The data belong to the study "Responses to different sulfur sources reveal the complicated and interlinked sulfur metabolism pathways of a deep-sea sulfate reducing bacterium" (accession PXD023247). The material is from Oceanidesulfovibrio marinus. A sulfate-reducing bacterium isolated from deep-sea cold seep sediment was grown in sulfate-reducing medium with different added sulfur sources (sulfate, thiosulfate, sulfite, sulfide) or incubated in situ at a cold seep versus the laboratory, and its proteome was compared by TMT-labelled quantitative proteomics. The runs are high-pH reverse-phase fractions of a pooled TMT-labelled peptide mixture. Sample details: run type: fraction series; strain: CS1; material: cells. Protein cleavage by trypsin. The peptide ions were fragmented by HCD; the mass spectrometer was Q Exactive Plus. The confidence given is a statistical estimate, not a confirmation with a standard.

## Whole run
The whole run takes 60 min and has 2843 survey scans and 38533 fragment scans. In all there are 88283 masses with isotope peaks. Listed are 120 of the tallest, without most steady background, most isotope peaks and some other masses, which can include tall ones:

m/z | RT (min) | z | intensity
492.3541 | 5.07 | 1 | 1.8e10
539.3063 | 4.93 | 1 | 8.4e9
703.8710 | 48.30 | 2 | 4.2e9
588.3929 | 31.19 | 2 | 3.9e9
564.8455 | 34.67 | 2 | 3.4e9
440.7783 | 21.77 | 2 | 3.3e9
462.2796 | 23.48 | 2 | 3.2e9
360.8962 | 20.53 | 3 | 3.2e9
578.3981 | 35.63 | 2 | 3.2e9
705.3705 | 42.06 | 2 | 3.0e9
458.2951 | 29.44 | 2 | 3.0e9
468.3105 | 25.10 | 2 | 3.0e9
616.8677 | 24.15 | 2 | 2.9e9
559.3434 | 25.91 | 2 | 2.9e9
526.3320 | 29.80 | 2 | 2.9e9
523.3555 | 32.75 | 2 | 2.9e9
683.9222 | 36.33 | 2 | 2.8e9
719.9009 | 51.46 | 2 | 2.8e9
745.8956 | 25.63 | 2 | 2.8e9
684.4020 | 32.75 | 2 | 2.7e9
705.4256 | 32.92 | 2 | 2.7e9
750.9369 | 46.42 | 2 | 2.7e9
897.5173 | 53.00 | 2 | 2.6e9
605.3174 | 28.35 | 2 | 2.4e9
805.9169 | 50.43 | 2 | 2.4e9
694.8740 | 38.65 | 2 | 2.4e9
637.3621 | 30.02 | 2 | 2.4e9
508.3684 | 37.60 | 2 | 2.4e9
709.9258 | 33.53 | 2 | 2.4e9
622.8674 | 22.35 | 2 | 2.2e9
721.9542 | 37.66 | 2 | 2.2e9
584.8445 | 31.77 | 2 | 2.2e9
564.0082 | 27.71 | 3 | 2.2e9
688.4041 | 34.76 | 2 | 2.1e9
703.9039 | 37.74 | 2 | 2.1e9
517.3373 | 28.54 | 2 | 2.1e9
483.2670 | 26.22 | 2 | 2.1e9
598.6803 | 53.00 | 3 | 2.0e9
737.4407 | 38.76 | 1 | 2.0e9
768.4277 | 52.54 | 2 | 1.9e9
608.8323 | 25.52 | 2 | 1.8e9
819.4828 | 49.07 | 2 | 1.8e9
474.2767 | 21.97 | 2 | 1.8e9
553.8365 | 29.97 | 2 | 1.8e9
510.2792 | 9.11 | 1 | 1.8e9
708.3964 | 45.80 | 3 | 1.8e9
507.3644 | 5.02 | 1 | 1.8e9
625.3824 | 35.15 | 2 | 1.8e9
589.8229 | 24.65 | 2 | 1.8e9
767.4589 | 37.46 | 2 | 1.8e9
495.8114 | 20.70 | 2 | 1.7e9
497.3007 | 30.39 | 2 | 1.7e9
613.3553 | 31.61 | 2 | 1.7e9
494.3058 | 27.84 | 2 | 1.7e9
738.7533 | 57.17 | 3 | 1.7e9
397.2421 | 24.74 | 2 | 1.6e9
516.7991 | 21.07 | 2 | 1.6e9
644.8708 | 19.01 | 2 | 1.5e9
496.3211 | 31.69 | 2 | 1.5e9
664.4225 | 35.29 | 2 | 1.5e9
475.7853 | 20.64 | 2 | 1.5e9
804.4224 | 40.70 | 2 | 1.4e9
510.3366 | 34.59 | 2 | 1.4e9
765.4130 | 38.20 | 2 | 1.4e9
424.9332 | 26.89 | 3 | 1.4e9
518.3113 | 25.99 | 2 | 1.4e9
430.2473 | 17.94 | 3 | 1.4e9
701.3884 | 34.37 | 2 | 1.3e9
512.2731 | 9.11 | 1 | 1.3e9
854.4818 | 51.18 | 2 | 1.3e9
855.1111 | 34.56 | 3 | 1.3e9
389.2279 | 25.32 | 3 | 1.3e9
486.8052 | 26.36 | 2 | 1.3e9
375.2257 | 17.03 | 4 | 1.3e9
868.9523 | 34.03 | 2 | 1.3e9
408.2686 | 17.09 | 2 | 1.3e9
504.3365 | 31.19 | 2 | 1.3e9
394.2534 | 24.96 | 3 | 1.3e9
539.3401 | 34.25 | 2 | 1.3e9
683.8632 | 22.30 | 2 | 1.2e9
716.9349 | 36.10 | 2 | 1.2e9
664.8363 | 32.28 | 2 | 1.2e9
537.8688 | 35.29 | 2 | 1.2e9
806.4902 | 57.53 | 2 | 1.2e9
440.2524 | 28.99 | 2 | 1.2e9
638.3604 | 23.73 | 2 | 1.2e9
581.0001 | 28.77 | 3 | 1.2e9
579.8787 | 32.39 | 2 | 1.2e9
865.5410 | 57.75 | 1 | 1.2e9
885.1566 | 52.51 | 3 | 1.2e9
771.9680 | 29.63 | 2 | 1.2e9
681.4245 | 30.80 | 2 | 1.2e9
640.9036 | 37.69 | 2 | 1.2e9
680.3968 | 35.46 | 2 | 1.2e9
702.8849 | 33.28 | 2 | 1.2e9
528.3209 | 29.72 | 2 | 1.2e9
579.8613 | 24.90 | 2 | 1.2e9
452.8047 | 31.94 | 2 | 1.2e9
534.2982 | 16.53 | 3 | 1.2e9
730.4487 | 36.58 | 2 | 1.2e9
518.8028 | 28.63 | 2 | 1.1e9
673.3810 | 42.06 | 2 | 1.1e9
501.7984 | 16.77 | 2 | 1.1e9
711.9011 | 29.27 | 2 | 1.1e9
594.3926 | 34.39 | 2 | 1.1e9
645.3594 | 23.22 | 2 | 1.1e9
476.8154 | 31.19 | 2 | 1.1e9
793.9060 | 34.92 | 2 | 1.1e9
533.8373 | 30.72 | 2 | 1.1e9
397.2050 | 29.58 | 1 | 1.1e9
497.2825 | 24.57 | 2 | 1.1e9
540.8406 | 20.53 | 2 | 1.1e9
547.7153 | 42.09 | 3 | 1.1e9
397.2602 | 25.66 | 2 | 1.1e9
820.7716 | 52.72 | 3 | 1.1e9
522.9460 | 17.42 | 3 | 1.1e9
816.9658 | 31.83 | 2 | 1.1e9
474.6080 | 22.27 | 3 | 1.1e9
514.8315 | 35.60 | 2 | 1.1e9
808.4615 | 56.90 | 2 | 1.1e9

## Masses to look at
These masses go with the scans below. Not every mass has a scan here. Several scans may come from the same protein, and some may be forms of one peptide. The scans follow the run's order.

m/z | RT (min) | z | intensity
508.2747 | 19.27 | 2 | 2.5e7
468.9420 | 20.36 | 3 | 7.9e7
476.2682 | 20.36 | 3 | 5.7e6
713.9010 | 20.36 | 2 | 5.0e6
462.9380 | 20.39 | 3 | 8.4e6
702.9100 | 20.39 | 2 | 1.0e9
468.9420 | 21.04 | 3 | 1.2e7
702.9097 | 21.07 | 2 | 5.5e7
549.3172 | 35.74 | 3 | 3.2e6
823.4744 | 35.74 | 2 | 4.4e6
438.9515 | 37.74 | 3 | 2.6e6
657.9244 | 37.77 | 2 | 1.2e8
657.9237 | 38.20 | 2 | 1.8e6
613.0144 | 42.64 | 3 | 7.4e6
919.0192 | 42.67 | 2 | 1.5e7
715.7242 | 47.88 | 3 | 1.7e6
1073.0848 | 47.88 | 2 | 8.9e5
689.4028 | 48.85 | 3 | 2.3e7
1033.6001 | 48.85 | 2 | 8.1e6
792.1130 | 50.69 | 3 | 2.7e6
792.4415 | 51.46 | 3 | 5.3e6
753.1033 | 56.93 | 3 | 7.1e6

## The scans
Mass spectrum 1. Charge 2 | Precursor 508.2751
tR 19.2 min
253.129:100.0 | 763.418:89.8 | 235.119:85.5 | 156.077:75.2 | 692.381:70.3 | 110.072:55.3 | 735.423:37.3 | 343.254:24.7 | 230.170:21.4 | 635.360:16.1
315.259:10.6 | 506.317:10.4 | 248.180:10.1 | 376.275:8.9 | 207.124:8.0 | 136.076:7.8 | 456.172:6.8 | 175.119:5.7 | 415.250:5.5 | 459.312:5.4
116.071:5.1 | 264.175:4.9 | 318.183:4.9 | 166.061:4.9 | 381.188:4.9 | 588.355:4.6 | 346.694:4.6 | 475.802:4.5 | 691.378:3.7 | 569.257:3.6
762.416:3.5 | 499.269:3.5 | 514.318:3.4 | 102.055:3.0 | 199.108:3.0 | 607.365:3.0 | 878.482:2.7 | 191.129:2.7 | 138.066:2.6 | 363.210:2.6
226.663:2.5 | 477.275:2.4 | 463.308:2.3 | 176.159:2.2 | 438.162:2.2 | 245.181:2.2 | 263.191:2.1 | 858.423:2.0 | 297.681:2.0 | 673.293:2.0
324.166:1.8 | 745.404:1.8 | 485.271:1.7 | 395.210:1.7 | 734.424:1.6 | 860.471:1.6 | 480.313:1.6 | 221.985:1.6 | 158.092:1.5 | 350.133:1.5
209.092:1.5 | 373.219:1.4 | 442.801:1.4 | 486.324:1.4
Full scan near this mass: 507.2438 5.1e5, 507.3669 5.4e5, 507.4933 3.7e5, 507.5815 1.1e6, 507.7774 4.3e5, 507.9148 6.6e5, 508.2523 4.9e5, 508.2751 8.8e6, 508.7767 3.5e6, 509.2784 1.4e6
Matched peaks: 102.055 [immonium E], 110.072 [immonium H], 136.076 [immonium Y], 138.066 [y1-18], 156.077 [y1], 230.170 [tag ion], 235.119 [y2-18], 253.129 [y2], 315.259 [a1], 324.166 [y3], 343.254 [b1], 350.133 [int(YEG)], 381.188 [y4], 499.269 [precursor-18^2], 506.317 [b2], 607.365 [a3], 635.360 [b3], 673.293 [y6], 692.381 [b4], 735.423 [a5], 745.404 [b5-18], 763.418 [b5], 860.471 [b6]
Call: (+229.16)-IYEGAPH
Certainty: almost certain
From: Alpha/beta hydrolase (E8L03_09060, A0ABX6NHH8)

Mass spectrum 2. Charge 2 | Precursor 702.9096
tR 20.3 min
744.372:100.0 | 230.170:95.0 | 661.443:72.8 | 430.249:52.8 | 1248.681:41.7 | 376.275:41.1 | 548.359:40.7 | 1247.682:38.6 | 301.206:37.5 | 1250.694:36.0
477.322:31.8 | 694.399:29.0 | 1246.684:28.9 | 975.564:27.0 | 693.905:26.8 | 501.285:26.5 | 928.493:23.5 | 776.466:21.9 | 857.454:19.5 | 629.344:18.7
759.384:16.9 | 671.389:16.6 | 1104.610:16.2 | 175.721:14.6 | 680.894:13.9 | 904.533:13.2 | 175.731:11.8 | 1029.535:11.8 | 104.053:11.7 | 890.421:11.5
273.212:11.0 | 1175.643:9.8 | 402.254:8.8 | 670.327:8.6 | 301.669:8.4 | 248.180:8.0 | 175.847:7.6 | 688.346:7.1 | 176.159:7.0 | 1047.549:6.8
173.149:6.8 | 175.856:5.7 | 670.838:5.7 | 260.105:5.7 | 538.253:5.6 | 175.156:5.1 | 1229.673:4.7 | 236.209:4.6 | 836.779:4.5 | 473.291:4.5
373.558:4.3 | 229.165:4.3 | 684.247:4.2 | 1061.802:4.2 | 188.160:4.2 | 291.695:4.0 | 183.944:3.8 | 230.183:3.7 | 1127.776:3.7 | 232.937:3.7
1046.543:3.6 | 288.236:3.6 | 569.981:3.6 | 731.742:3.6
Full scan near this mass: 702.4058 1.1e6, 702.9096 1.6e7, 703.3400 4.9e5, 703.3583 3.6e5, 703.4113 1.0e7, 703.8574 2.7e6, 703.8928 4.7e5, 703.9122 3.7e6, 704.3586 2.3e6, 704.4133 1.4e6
Matched peaks: 230.170 [tag ion], 273.212 [a1], 301.206 [b1], 376.275 [y1], 402.254 [a2], 430.249 [b2], 473.291 [a3], 477.322 [y2], 501.285 [b3], 548.359 [y3], 629.344 [b4], 661.443 [y4], 693.905 [precursor-18^2], 694.399 [precursor-17^2], 744.372 [b5], 776.466 [y5], 857.454 [b6], 904.533 [y6], 928.493 [b7], 975.564 [y7], 1029.535 [b8], 1104.610 [y8]
Call: (+229.16)-AEAQDIATK(+229.16)
Certainty: almost certain
From: Large ribosomal subunit protein bL9 (rplI, A0ABX6NK14)

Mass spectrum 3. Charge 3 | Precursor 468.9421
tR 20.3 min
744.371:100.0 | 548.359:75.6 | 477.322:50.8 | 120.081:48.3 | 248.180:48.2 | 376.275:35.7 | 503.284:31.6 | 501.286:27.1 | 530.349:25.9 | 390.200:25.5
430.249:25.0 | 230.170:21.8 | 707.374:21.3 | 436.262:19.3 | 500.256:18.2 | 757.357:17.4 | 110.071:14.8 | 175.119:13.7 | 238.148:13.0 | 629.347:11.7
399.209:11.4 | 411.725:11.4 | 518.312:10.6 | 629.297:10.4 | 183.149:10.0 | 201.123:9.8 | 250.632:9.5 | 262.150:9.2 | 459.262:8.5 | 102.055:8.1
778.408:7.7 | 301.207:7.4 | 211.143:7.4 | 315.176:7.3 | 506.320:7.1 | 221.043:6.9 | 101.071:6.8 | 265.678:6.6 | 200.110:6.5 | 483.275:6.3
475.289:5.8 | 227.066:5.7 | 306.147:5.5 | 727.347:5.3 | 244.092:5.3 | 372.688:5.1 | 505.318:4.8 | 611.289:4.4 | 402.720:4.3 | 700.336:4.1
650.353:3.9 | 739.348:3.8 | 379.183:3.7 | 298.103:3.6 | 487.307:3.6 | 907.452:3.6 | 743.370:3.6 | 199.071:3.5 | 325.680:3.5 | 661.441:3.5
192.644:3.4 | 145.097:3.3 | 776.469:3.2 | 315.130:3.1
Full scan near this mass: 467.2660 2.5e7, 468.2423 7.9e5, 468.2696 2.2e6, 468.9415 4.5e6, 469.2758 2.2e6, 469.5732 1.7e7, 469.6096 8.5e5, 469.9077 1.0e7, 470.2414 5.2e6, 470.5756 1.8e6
The same neutral mass as scan 2, at another charge and at about the same time. Shared peaks include that scan's b3, b4, b5, y1, y2, y3, y4 and y5.
Matched peaks: 101.071 [immonium Q], 102.055 [immonium E], 230.170 [tag ion], 244.092 [int(QD)], 265.678 [y3-18^2], 301.207 [b1], 315.130 [int(AQD)], 376.275 [y1], 430.249 [b2], 477.322 [y2], 483.275 [b3-18], 501.286 [b3], 530.349 [y3-18], 548.359 [y3], 629.347 [b4], 661.441 [y4], 727.347 [b5-17], 744.371 [b5], 776.469 [y5]
Call: (+229.16)-AEAQDIATK(+229.16)
Certainty: almost certain
From: Large ribosomal subunit protein bL9 (rplI, A0ABX6NK14)
Apparently also in the isolation window: (+229.16)-C(+57.02)IFGAETHSR, 3+, precursor 469.57. Ions: 175.119 [y1], 262.150 [y2], 399.209 [y3], 500.256 [y4], 503.284 [b2], 629.297 [y5], 650.353 [b3], 700.336 [y6], 707.374 [b4], 757.357 [y7], 778.408 [b5], 907.452 [b6]

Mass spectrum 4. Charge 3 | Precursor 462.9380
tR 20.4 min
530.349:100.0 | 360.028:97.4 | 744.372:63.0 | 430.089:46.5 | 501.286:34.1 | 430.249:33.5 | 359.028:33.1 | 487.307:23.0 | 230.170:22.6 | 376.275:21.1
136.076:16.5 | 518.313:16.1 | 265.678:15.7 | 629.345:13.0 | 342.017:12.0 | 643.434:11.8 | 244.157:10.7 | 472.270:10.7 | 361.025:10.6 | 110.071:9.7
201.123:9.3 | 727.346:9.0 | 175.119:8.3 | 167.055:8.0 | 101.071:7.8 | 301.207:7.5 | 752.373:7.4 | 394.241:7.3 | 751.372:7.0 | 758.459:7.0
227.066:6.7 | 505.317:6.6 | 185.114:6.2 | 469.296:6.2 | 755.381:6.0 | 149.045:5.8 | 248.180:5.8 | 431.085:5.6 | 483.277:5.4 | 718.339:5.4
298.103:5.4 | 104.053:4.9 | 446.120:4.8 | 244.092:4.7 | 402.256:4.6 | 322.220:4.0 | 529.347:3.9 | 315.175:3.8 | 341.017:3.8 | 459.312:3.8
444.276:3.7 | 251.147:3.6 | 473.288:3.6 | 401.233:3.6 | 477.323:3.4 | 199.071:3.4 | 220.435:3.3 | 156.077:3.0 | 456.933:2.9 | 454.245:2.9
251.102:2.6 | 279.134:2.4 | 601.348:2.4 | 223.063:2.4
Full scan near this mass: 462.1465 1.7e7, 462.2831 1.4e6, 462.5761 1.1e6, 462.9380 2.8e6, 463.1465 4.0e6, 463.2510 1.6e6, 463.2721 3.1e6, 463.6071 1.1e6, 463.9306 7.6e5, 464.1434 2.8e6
Against scan 3, this peptide measures about 18.01 Da lighter. Shared peaks include that scan's b1, b2, b3, b4, b5 and y1. Shifted by that mass: that scan's y2 to 459.312, y3 to 530.349, y4 to 643.434, y5 to 758.459.
Matched peaks: 101.071 [immonium Q], 230.170 [tag ion], 244.092 [int(QD)], 265.678 [y3^2], 301.207 [b1], 322.220 [y4^2], 376.275 [y1], 402.256 [a2], 430.249 [b2], 456.933 [precursor-18^3], 459.312 [y2], 473.288 [a3], 483.277 [b3-18], 501.286 [b3], 530.349 [y3], 601.348 [a4], 629.345 [b4], 643.434 [y4], 727.346 [b5-17], 744.372 [b5], 758.459 [y5]
Call: (+229.16)-AEAQDIAT(-18.01)K(+229.16)
Certainty: more likely than not
From: Large ribosomal subunit protein bL9 (rplI, A0ABX6NK14), if the peptide is right

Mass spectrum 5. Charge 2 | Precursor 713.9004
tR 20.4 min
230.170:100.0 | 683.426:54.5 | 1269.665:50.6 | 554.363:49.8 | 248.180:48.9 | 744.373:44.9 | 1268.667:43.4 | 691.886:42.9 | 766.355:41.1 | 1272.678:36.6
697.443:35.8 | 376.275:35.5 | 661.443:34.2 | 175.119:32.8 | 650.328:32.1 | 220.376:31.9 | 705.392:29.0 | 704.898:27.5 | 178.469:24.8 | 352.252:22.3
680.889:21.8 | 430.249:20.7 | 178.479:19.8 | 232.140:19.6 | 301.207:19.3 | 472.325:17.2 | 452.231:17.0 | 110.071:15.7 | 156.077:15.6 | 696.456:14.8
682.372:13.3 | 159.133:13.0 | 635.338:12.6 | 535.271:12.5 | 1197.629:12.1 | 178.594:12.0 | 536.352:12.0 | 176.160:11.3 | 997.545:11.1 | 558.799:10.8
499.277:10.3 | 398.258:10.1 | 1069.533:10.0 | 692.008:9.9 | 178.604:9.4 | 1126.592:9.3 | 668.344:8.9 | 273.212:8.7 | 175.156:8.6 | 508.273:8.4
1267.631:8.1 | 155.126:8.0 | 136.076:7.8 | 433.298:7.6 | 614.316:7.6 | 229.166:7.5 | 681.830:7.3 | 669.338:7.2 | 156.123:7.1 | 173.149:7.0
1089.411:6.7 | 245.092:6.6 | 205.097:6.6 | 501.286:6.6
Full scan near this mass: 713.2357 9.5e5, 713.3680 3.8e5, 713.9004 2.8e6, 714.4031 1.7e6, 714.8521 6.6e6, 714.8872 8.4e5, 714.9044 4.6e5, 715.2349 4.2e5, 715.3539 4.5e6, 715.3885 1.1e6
Compared with scan 2, the neutral mass is about 21.98 Da heavier. The peaks in common include scan 2's b1, b2, b3, y1 and y4. Shifted by that mass: that scan's b5 to 766.355, y7 to 997.545, y8 to 1126.592.
Matched peaks: 230.170 [tag ion], 273.212 [a1], 301.207 [b1], 376.275 [y1], 430.249 [b2], 499.277 [y7^2], 501.286 [b3], 661.443 [y4], 704.898 [precursor-18^2], 766.355 [b5], 997.545 [y7], 1126.592 [y8]
Call: (+229.16)-AEAQDIATK(+229.16) with a sodium ion in place of a proton (+21.982 Da); the site is not settled
Certainty: highly likely
From: Large ribosomal subunit protein bL9 (rplI, A0ABX6NK14)

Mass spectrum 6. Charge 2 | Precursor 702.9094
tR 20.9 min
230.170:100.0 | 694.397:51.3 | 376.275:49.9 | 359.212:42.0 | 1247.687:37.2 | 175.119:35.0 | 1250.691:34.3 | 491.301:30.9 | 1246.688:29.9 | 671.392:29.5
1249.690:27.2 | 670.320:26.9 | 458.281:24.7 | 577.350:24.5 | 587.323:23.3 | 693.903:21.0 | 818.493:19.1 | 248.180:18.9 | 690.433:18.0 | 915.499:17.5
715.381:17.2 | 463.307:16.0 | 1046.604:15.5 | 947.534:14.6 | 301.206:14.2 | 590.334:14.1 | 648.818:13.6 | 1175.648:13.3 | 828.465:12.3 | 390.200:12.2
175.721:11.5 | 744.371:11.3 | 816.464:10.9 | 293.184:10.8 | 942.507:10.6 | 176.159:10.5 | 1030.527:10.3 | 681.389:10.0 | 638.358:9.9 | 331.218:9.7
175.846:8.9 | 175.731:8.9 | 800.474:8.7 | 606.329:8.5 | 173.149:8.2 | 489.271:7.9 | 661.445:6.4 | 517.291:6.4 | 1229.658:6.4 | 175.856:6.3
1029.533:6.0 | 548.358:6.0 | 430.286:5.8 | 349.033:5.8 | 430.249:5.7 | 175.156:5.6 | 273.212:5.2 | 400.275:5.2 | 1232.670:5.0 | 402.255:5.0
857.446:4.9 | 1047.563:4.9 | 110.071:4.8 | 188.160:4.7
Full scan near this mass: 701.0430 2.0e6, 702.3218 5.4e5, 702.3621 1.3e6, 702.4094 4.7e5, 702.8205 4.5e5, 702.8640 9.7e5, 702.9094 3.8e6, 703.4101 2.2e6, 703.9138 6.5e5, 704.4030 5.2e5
Matched peaks: 230.170 [tag ion], 331.218 [a1], 359.212 [b1], 376.275 [y1], 430.286 [a2], 458.281 [b2], 463.307 [y2], 577.350 [y3], 587.323 [b3], 690.433 [y4], 693.903 [precursor-18^2], 694.397 [precursor-17^2], 715.381 [b4], 800.474 [y5-18], 818.493 [y5], 828.465 [b5], 942.507 [b6], 947.534 [y6], 1029.533 [b7], 1046.604 [y7]
Call: (+229.16)-EVEQLNSK(+229.16)
Certainty: highly likely
Competing matches: (+229.16)-AEAQDIATK(+229.16) - less likely
More than one peptide fits the precursor and some of the fragments.
From: Uncharacterized protein (E8L03_09630, A0ABX6NEY7)

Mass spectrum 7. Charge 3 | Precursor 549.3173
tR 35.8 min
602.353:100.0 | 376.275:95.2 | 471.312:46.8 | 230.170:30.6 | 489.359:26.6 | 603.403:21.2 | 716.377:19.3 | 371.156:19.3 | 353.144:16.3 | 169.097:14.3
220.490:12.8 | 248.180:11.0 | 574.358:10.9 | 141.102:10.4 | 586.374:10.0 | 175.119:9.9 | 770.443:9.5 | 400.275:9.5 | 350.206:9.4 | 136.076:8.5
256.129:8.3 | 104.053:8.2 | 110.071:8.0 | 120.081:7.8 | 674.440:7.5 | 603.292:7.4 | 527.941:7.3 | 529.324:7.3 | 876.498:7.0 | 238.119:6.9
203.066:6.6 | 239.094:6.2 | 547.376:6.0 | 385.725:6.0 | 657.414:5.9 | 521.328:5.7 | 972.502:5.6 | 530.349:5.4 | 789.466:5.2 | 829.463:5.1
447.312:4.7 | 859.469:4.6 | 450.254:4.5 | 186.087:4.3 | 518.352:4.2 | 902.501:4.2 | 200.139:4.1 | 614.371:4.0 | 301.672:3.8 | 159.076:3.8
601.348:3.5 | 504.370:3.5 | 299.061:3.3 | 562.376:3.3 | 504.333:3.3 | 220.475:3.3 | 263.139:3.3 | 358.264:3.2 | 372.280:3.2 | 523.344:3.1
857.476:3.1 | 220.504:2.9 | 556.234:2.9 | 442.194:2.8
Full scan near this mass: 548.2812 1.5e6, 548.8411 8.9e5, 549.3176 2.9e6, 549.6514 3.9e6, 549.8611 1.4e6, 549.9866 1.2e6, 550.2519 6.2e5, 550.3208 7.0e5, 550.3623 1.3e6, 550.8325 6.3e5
Matched peaks: 104.053 [immonium M], 141.102 [int(PA-28)], 159.076 [int(AS)], 169.097 [int(PA)], 186.087 [int(AN)], 203.066 [int(SD)], 230.170 [tag ion], 238.119 [int(PAS-18)], 256.129 [int(PAS)], 358.264 [y1-18], 371.156 [int(PASD)], 372.280 [a2], 376.275 [y1], 400.275 [b2], 442.194 [int(PASDA)], 471.312 [b3], 489.359 [y2], 556.234 [int(PASDAN)], 574.358 [a4], 586.374 [y3-17], 602.353 [b4], 603.403 [y3], 657.414 [y4-17], 674.440 [y4], 770.443 [b6], 789.466 [y5], 857.476 [b7], 859.469 [y6-17], 876.498 [y6], 972.502 [b8]
Call: (+229.16)-GLAMPASDANLK(+229.16)
Certainty: almost certain
From: Large ribosomal subunit protein bL9 (rplI, A0ABX6NK14)

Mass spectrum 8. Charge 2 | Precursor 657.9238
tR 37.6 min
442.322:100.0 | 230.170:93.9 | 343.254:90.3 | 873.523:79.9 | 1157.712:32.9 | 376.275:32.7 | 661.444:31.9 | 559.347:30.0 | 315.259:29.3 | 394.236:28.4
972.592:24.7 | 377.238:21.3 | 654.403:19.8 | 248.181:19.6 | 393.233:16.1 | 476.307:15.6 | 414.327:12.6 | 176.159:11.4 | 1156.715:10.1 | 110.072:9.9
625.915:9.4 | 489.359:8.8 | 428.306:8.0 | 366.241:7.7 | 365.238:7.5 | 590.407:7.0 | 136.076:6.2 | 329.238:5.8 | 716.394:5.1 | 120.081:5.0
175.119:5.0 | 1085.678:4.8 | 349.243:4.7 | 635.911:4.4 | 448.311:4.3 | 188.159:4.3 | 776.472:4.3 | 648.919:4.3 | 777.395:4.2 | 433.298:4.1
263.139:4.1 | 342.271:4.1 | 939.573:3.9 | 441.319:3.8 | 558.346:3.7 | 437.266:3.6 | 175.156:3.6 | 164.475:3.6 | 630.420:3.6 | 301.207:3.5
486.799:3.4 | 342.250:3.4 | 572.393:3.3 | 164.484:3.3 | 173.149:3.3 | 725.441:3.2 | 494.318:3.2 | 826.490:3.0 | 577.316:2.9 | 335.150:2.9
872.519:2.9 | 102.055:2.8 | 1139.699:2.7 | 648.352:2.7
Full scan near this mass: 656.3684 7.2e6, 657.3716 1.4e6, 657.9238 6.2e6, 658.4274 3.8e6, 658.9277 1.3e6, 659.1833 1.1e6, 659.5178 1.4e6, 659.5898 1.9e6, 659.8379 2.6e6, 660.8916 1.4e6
Matched peaks: 230.170 [tag ion], 315.259 [a1], 343.254 [b1], 376.275 [y1], 414.327 [a2], 437.266 [y6^2], 442.322 [b2], 486.799 [y7^2], 489.359 [y2], 572.393 [y3-18], 590.407 [y3], 648.919 [precursor-18^2], 654.403 [b4], 661.444 [y4], 725.441 [b5], 776.472 [y5], 826.490 [b6], 873.523 [y6], 939.573 [b7], 972.592 [y7]
Call: (+229.16)-IVPDATLK(+229.16)
Certainty: almost certain
From: Alpha/beta hydrolase (E8L03_09060, A0ABX6NHH8)

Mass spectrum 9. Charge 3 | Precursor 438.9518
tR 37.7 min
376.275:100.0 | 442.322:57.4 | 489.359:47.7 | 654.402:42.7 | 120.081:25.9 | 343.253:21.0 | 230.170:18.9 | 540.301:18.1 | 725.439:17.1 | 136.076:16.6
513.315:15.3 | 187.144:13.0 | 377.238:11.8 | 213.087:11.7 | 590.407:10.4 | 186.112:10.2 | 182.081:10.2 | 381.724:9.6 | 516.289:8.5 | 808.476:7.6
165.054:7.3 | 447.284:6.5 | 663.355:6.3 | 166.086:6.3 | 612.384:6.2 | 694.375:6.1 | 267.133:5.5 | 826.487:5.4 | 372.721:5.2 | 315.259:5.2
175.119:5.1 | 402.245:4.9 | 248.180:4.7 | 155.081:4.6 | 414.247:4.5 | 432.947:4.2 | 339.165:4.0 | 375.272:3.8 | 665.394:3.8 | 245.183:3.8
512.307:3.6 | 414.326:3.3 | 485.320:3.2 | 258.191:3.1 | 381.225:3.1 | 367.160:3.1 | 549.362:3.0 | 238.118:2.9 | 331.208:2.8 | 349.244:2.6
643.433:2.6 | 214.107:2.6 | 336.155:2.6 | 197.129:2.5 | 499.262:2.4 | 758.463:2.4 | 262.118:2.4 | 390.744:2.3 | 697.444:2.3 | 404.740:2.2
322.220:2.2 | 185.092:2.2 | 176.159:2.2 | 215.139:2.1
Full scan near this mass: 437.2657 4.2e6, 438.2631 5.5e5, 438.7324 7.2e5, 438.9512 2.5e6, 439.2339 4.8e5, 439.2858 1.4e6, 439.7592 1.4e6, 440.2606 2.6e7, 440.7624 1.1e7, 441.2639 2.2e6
Same neutral mass as scan 8, at another charge and at about the same time. Recurring here: scan 8's b1, b2, b4, b5, b6, y1, y2 and y3.
Matched peaks: 185.092 [int(PD-28)], 187.144 [int(TL-28)], 197.129 [int(VP)], 213.087 [int(PD)], 215.139 [int(TL)], 230.170 [tag ion], 245.183 [y2^2], 315.259 [a1], 322.220 [y4-18^2], 343.253 [b1], 376.275 [y1], 414.326 [a2], 432.947 [precursor-18^3], 442.322 [b2], 489.359 [y2], 590.407 [y3], 643.433 [y4-18], 654.402 [b4], 697.444 [a5], 725.439 [b5], 758.463 [y5-18], 808.476 [b6-18], 826.487 [b6]
Call: (+229.16)-IVPDATLK(+229.16)
Certainty: almost certain
From: Alpha/beta hydrolase (E8L03_09060, A0ABX6NHH8)

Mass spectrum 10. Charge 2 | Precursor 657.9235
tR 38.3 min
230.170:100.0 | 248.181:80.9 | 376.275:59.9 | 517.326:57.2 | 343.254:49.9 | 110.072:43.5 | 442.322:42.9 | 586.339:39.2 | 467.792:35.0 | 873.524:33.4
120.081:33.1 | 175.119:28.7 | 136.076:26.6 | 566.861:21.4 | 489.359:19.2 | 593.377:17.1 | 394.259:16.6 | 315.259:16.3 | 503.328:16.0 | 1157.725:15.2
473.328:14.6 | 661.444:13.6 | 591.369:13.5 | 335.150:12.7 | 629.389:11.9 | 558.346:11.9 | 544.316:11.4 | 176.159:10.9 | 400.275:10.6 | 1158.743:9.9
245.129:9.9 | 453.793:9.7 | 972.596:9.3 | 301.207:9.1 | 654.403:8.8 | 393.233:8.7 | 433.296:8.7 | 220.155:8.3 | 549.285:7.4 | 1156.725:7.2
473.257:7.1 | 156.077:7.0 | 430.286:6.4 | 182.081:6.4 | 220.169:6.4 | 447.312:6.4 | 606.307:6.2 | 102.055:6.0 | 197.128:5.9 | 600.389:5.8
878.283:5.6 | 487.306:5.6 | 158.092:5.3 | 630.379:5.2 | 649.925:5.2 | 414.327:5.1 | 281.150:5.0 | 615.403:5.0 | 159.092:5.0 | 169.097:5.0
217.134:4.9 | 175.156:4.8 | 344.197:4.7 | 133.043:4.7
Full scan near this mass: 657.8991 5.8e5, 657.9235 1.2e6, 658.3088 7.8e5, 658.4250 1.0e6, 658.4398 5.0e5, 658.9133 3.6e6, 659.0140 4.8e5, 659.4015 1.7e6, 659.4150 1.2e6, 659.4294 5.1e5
The same precursor as scan 8. The peaks in common include scan 8's b1, b2, b4, y1, y2, y4, y6 and y7.
Matched peaks: 230.170 [tag ion], 315.259 [a1], 343.254 [b1], 376.275 [y1], 414.327 [a2], 442.322 [b2], 489.359 [y2], 654.403 [b4], 661.444 [y4], 873.524 [y6], 972.596 [y7]
Call: (+229.16)-IVPDATLK(+229.16)
Certainty: highly likely
From: Alpha/beta hydrolase (E8L03_09060, A0ABX6NHH8)

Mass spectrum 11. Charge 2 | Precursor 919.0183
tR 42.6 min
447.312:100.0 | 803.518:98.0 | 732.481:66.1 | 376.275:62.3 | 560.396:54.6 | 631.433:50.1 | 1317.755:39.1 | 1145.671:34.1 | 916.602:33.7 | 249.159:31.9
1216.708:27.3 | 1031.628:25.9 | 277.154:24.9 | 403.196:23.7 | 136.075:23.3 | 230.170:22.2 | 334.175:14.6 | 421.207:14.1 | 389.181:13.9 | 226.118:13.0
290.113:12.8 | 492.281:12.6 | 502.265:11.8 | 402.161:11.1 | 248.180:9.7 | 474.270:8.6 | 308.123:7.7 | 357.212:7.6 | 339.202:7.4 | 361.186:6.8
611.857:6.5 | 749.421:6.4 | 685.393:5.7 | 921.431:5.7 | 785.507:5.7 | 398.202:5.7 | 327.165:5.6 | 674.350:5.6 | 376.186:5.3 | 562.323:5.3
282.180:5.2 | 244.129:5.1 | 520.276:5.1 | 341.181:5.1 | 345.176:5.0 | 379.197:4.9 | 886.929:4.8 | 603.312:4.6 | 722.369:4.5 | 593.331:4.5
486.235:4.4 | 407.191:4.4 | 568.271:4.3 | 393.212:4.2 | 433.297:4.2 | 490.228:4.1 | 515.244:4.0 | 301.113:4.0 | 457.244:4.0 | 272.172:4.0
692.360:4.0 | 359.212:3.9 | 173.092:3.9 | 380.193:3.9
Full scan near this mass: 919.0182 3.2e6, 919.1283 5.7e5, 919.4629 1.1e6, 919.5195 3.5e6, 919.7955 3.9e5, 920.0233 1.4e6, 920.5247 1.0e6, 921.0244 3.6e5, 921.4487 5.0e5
Matched peaks: 136.075 [immonium Y], 173.092 [int(TA)], 226.118 [int(GSV-18)], 230.170 [tag ion], 244.129 [int(GSV)], 249.159 [a2], 277.154 [b2], 290.113 [int(YGS-18)], 301.113 [int(AND)], 308.123 [int(YGS)], 334.175 [b3], 345.176 [int(GSVT)], 357.212 [int(IATA)], 376.275 [y1], 393.212 [a4], 402.161 [int(TAND)], 403.196 [b4-18], 407.191 [int(YGSV)], 421.207 [b4], 447.312 [y2], 492.281 [a5], 502.265 [b5-18], 520.276 [b5], 560.396 [y3], 603.312 [b6-18], 631.433 [y4], 674.350 [b7-18], 692.360 [b7], 732.481 [y5], 785.507 [y6-18], 803.518 [y6], 916.602 [y7], 921.431 [b9], 1031.628 [y8], 1145.671 [y9], 1216.708 [y10], 1317.755 [y11]
Call: LYGSVTANDIATAIAK(+229.16)
Certainty: almost certain
From: Large ribosomal subunit protein bL9 (rplI, A0ABX6NK14)

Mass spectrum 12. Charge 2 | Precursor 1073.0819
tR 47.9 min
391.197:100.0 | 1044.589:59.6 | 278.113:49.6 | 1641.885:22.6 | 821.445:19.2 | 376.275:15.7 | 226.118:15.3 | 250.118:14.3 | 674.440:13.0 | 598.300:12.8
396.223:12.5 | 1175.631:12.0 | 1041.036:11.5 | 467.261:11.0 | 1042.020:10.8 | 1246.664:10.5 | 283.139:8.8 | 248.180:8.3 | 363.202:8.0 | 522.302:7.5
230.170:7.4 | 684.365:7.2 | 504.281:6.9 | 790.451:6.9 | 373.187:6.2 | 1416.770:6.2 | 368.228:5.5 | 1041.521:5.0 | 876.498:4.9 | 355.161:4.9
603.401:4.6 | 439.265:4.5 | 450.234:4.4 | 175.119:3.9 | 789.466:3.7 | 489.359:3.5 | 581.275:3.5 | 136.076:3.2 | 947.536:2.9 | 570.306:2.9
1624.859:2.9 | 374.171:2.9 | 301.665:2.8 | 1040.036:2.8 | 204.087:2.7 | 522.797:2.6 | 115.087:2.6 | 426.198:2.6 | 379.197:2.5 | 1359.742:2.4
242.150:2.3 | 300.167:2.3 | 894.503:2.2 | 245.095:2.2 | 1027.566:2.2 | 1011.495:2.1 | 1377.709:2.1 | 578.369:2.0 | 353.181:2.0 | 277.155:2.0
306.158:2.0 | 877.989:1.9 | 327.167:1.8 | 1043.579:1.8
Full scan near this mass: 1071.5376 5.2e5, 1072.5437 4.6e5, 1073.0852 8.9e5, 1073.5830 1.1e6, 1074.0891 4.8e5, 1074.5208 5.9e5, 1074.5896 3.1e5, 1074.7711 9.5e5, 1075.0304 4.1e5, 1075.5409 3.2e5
Relative to scan 7, the neutral mass is about 499.22 Da heavier. Shared peaks include that scan's y1, y2, y3, y4, y5 and y6.
Matched peaks: 136.076 [immonium Y], 226.118 [int(PQ)], 230.170 [tag ion], 242.150 [int(GLA)], 250.118 [a2], 277.155 [int(YL)], 278.113 [b2], 283.139 [int(PQG)], 363.202 [a3], 373.187 [b3-18], 374.171 [b3-17], 376.275 [y1], 391.197 [b3], 396.223 [int(IPQG)], 467.261 [int(PQGLA)], 489.359 [y2], 504.281 [b4], 598.300 [int(PQGLAM)], 603.401 [y3], 674.440 [y4], 789.466 [y5], 821.445 [y14^2], 876.498 [y6], 877.989 [y15^2], 947.536 [y7], 1027.566 [y8-17], 1044.589 [y8], 1175.631 [y9], 1246.664 [y10], 1359.742 [y11], 1416.770 [y12], 1624.859 [y14-17], 1641.885 [y14]
Call: NYLIPQGLAMPASDANLK(+229.16)
Certainty: almost certain
From: Large ribosomal subunit protein bL9 (rplI, A0ABX6NK14)

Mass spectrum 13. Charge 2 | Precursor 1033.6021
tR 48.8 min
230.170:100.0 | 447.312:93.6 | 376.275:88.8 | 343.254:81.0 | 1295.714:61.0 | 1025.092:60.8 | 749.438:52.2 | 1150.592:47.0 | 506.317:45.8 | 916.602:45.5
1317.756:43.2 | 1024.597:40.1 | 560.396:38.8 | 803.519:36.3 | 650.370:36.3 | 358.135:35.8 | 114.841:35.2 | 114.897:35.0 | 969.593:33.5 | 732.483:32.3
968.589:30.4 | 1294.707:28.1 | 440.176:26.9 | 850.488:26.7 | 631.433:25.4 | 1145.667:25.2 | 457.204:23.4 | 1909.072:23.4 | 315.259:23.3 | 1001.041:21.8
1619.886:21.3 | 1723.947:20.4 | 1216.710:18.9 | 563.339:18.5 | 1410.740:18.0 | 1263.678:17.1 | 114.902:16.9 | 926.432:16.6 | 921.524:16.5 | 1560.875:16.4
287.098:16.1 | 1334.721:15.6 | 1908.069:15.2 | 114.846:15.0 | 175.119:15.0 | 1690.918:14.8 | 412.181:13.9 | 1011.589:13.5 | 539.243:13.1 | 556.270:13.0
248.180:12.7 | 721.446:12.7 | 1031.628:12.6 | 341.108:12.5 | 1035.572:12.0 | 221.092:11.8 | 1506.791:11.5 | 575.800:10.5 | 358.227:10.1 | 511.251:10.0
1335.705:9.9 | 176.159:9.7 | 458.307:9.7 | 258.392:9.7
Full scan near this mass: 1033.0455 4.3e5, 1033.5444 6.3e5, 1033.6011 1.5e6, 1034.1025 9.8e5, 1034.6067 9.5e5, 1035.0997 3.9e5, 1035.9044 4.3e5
Compared with scan 11, the neutral mass is about 229.17 Da heavier. Recurring here: scan 11's y4, y5, y6, y7, y8, y9, y10 and y11. Shifted by that mass: scan 11's b2 to 506.317, b3 to 563.339, b4 to 650.370, b5 to 749.438, b7 to 921.524.
Matched peaks: 221.092 [int(YG)], 230.170 [tag ion], 315.259 [a1], 343.254 [b1], 376.275 [y1], 447.312 [y2], 506.317 [b2], 560.396 [y3], 563.339 [b3], 631.433 [y4], 650.370 [b4], 721.446 [a5], 732.483 [y5], 749.438 [b5], 803.519 [y6], 850.488 [b6], 916.602 [y7], 921.524 [b7], 1024.597 [precursor-18^2], 1025.092 [precursor-17^2], 1031.628 [y8], 1035.572 [b8], 1145.667 [y9], 1150.592 [b9], 1216.710 [y10], 1263.678 [b10], 1317.756 [y11], 1334.721 [b11], 1506.791 [b13], 1560.875 [y14], 1619.886 [b14], 1690.918 [b15], 1723.947 [y15]
Call: (+229.16)-LYGSVTANDIATAIAK(+229.16)
Certainty: almost certain
From: Large ribosomal subunit protein bL9 (rplI, A0ABX6NK14)

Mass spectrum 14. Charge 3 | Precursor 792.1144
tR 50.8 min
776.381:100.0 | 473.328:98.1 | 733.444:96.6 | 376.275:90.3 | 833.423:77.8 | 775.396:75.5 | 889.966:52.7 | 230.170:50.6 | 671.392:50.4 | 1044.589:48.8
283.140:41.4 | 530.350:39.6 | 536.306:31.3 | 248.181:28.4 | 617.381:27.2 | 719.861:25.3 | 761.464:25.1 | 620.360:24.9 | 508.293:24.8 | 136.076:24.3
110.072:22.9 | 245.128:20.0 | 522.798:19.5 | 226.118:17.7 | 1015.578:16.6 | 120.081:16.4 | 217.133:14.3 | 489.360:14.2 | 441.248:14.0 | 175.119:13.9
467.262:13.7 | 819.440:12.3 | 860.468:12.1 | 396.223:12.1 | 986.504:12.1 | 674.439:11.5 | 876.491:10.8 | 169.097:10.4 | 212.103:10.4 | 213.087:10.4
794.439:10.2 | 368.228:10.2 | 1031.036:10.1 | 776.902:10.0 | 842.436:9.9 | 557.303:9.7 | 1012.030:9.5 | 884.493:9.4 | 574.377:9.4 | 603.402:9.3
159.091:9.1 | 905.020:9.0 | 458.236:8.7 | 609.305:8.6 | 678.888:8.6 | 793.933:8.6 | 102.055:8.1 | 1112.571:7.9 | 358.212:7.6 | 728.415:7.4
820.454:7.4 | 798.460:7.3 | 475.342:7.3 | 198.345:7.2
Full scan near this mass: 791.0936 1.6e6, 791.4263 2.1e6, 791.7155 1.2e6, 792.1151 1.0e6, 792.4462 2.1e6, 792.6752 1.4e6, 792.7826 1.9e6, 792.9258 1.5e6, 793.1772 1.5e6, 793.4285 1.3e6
Against scan 12, the neutral mass is about 229.17 Da heavier. Recurring here: scan 12's y1, y2, y3, y4, y6 and y8. Moved by the same mass: that scan's b3 to 620.360, b4 to 733.444.
Matched peaks: 136.076 [immonium Y], 230.170 [tag ion], 283.140 [int(PQG)], 376.275 [y1], 396.223 [int(IPQG)], 467.262 [int(PQGLA)], 489.360 [y2], 522.798 [y8^2], 603.402 [y3], 620.360 [b3], 674.439 [y4], 733.444 [b4], 876.491 [y6], 1015.578 [b7], 1044.589 [y8]
Call: (+229.16)-NYLIPQGLAMPASDANLK(+229.16)
Certainty: almost certain
From: Large ribosomal subunit protein bL9 (rplI, A0ABX6NK14)

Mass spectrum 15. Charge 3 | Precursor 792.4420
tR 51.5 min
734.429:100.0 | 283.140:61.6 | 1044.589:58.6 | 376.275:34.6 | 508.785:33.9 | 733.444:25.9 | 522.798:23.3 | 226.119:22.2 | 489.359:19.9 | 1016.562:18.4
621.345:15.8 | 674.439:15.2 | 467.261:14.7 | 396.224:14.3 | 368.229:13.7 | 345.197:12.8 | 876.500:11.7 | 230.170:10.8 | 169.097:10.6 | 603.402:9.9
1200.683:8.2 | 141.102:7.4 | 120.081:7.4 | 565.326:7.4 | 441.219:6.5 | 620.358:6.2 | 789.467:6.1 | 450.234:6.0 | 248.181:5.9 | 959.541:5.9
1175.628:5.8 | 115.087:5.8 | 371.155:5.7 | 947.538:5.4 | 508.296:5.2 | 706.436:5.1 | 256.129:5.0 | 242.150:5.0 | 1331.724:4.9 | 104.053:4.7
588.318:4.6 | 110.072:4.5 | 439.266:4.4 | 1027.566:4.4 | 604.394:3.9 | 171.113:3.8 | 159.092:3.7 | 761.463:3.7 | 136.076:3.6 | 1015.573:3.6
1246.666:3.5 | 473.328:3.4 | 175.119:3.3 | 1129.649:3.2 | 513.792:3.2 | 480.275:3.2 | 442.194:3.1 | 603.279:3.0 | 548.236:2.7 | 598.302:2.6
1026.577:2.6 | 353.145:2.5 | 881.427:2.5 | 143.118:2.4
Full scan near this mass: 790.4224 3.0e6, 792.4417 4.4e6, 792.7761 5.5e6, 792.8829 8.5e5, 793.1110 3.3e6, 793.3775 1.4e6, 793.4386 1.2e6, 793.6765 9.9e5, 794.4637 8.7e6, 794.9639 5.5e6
Compared with scan 14, this peptide measures about 0.98 Da heavier. Recurring here: that scan's y1, y2, y3, y4, y6, y8 and y8^2. Shifted by that mass: that scan's b3 to 621.345, b4 to 734.429, b7 to 1016.562.
Matched peaks: 104.053 [immonium M], 136.076 [immonium Y], 141.102 [int(PA-28)], 143.118 [int(GL-28)], 169.097 [int(PA)], 171.113 [int(GL)], 226.119 [int(PQ)], 230.170 [tag ion], 242.150 [int(GLA)], 256.129 [int(PAS)], 283.140 [int(PQG)], 345.197 [b1], 371.155 [int(PASD)], 376.275 [y1], 396.224 [int(IPQG)], 442.194 [int(PASDA)], 467.261 [int(PQGLA)], 489.359 [y2], 513.792 [y8-18^2], 522.798 [y8^2], 588.318 [y9^2], 598.302 [int(PQGLAM)], 603.402 [y3], 621.345 [b3], 674.439 [y4], 706.436 [a4], 734.429 [b4], 789.467 [y5], 876.500 [y6], 947.538 [y7], 959.541 [b6], 1016.562 [b7], 1026.577 [y8-18], 1027.566 [y8-17], 1044.589 [y8], 1129.649 [b8], 1175.628 [y9], 1200.683 [b9], 1246.666 [y10], 1331.724 [b10]
Call: (+229.16)-N(+0.98)YLIPQGLAMPASDANLK(+229.16)
Certainty: almost certain
From: Large ribosomal subunit protein bL9 (rplI, A0ABX6NK14)

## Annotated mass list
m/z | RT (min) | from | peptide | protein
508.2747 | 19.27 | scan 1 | (+229.16)-IYEGAPH | Alpha/beta hydrolase (A0ABX6NHH8)
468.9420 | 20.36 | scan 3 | (+229.16)-AEAQDIATK(+229.16) | rplI
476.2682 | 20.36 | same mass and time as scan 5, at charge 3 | (+229.16)-AEAQDIATK(+229.16), carrying a sodium ion in place of a proton (+21.982 Da) at an undetermined site | rplI
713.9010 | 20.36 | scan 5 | (+229.16)-AEAQDIATK(+229.16) with a sodium ion in place of a proton (+21.982 Da); the site is not settled | rplI
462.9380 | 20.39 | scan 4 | (+229.16)-AEAQDIAT(-18.01)K(+229.16) (uncertain) | rplI, if the peptide is right
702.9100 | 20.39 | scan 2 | (+229.16)-AEAQDIATK(+229.16) | rplI
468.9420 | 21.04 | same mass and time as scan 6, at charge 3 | (+229.16)-EVEQLNSK(+229.16) | Uncharacterized protein (A0ABX6NEY7)
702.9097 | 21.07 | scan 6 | (+229.16)-EVEQLNSK(+229.16) | Uncharacterized protein (A0ABX6NEY7)
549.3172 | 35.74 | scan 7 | (+229.16)-GLAMPASDANLK(+229.16) | rplI
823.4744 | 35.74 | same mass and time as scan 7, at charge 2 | (+229.16)-GLAMPASDANLK(+229.16) | rplI
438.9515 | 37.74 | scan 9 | (+229.16)-IVPDATLK(+229.16) | Alpha/beta hydrolase (A0ABX6NHH8)
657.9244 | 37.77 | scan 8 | (+229.16)-IVPDATLK(+229.16) | Alpha/beta hydrolase (A0ABX6NHH8)
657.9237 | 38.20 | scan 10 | (+229.16)-IVPDATLK(+229.16) | Alpha/beta hydrolase (A0ABX6NHH8)
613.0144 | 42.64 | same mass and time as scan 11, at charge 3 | LYGSVTANDIATAIAK(+229.16) | rplI
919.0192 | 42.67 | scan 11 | LYGSVTANDIATAIAK(+229.16) | rplI
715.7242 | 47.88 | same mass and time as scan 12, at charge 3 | NYLIPQGLAMPASDANLK(+229.16) | rplI
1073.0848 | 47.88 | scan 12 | NYLIPQGLAMPASDANLK(+229.16) | rplI
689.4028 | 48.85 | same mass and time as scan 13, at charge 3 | (+229.16)-LYGSVTANDIATAIAK(+229.16) | rplI
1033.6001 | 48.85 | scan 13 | (+229.16)-LYGSVTANDIATAIAK(+229.16) | rplI
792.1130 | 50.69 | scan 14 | (+229.16)-NYLIPQGLAMPASDANLK(+229.16) | rplI
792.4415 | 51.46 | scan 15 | (+229.16)-N(+0.98)YLIPQGLAMPASDANLK(+229.16) | rplI
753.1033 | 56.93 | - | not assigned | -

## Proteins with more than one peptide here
- Scans 1, 8, 9 and 10: 2 peptides of Alpha/beta hydrolase (E8L03_09060, A0ABX6NHH8). These scans cover residues 240-254 of its 274 residues.
- Scans 2, 3, 5, 7, 11, 12, 13, 14 and 15: 4 peptides of Large ribosomal subunit protein bL9 (rplI, A0ABX6NK14). These scans cover residues 28-45, 63-71 and 89-104 of its 216 residues. Scan 4 may belong here too.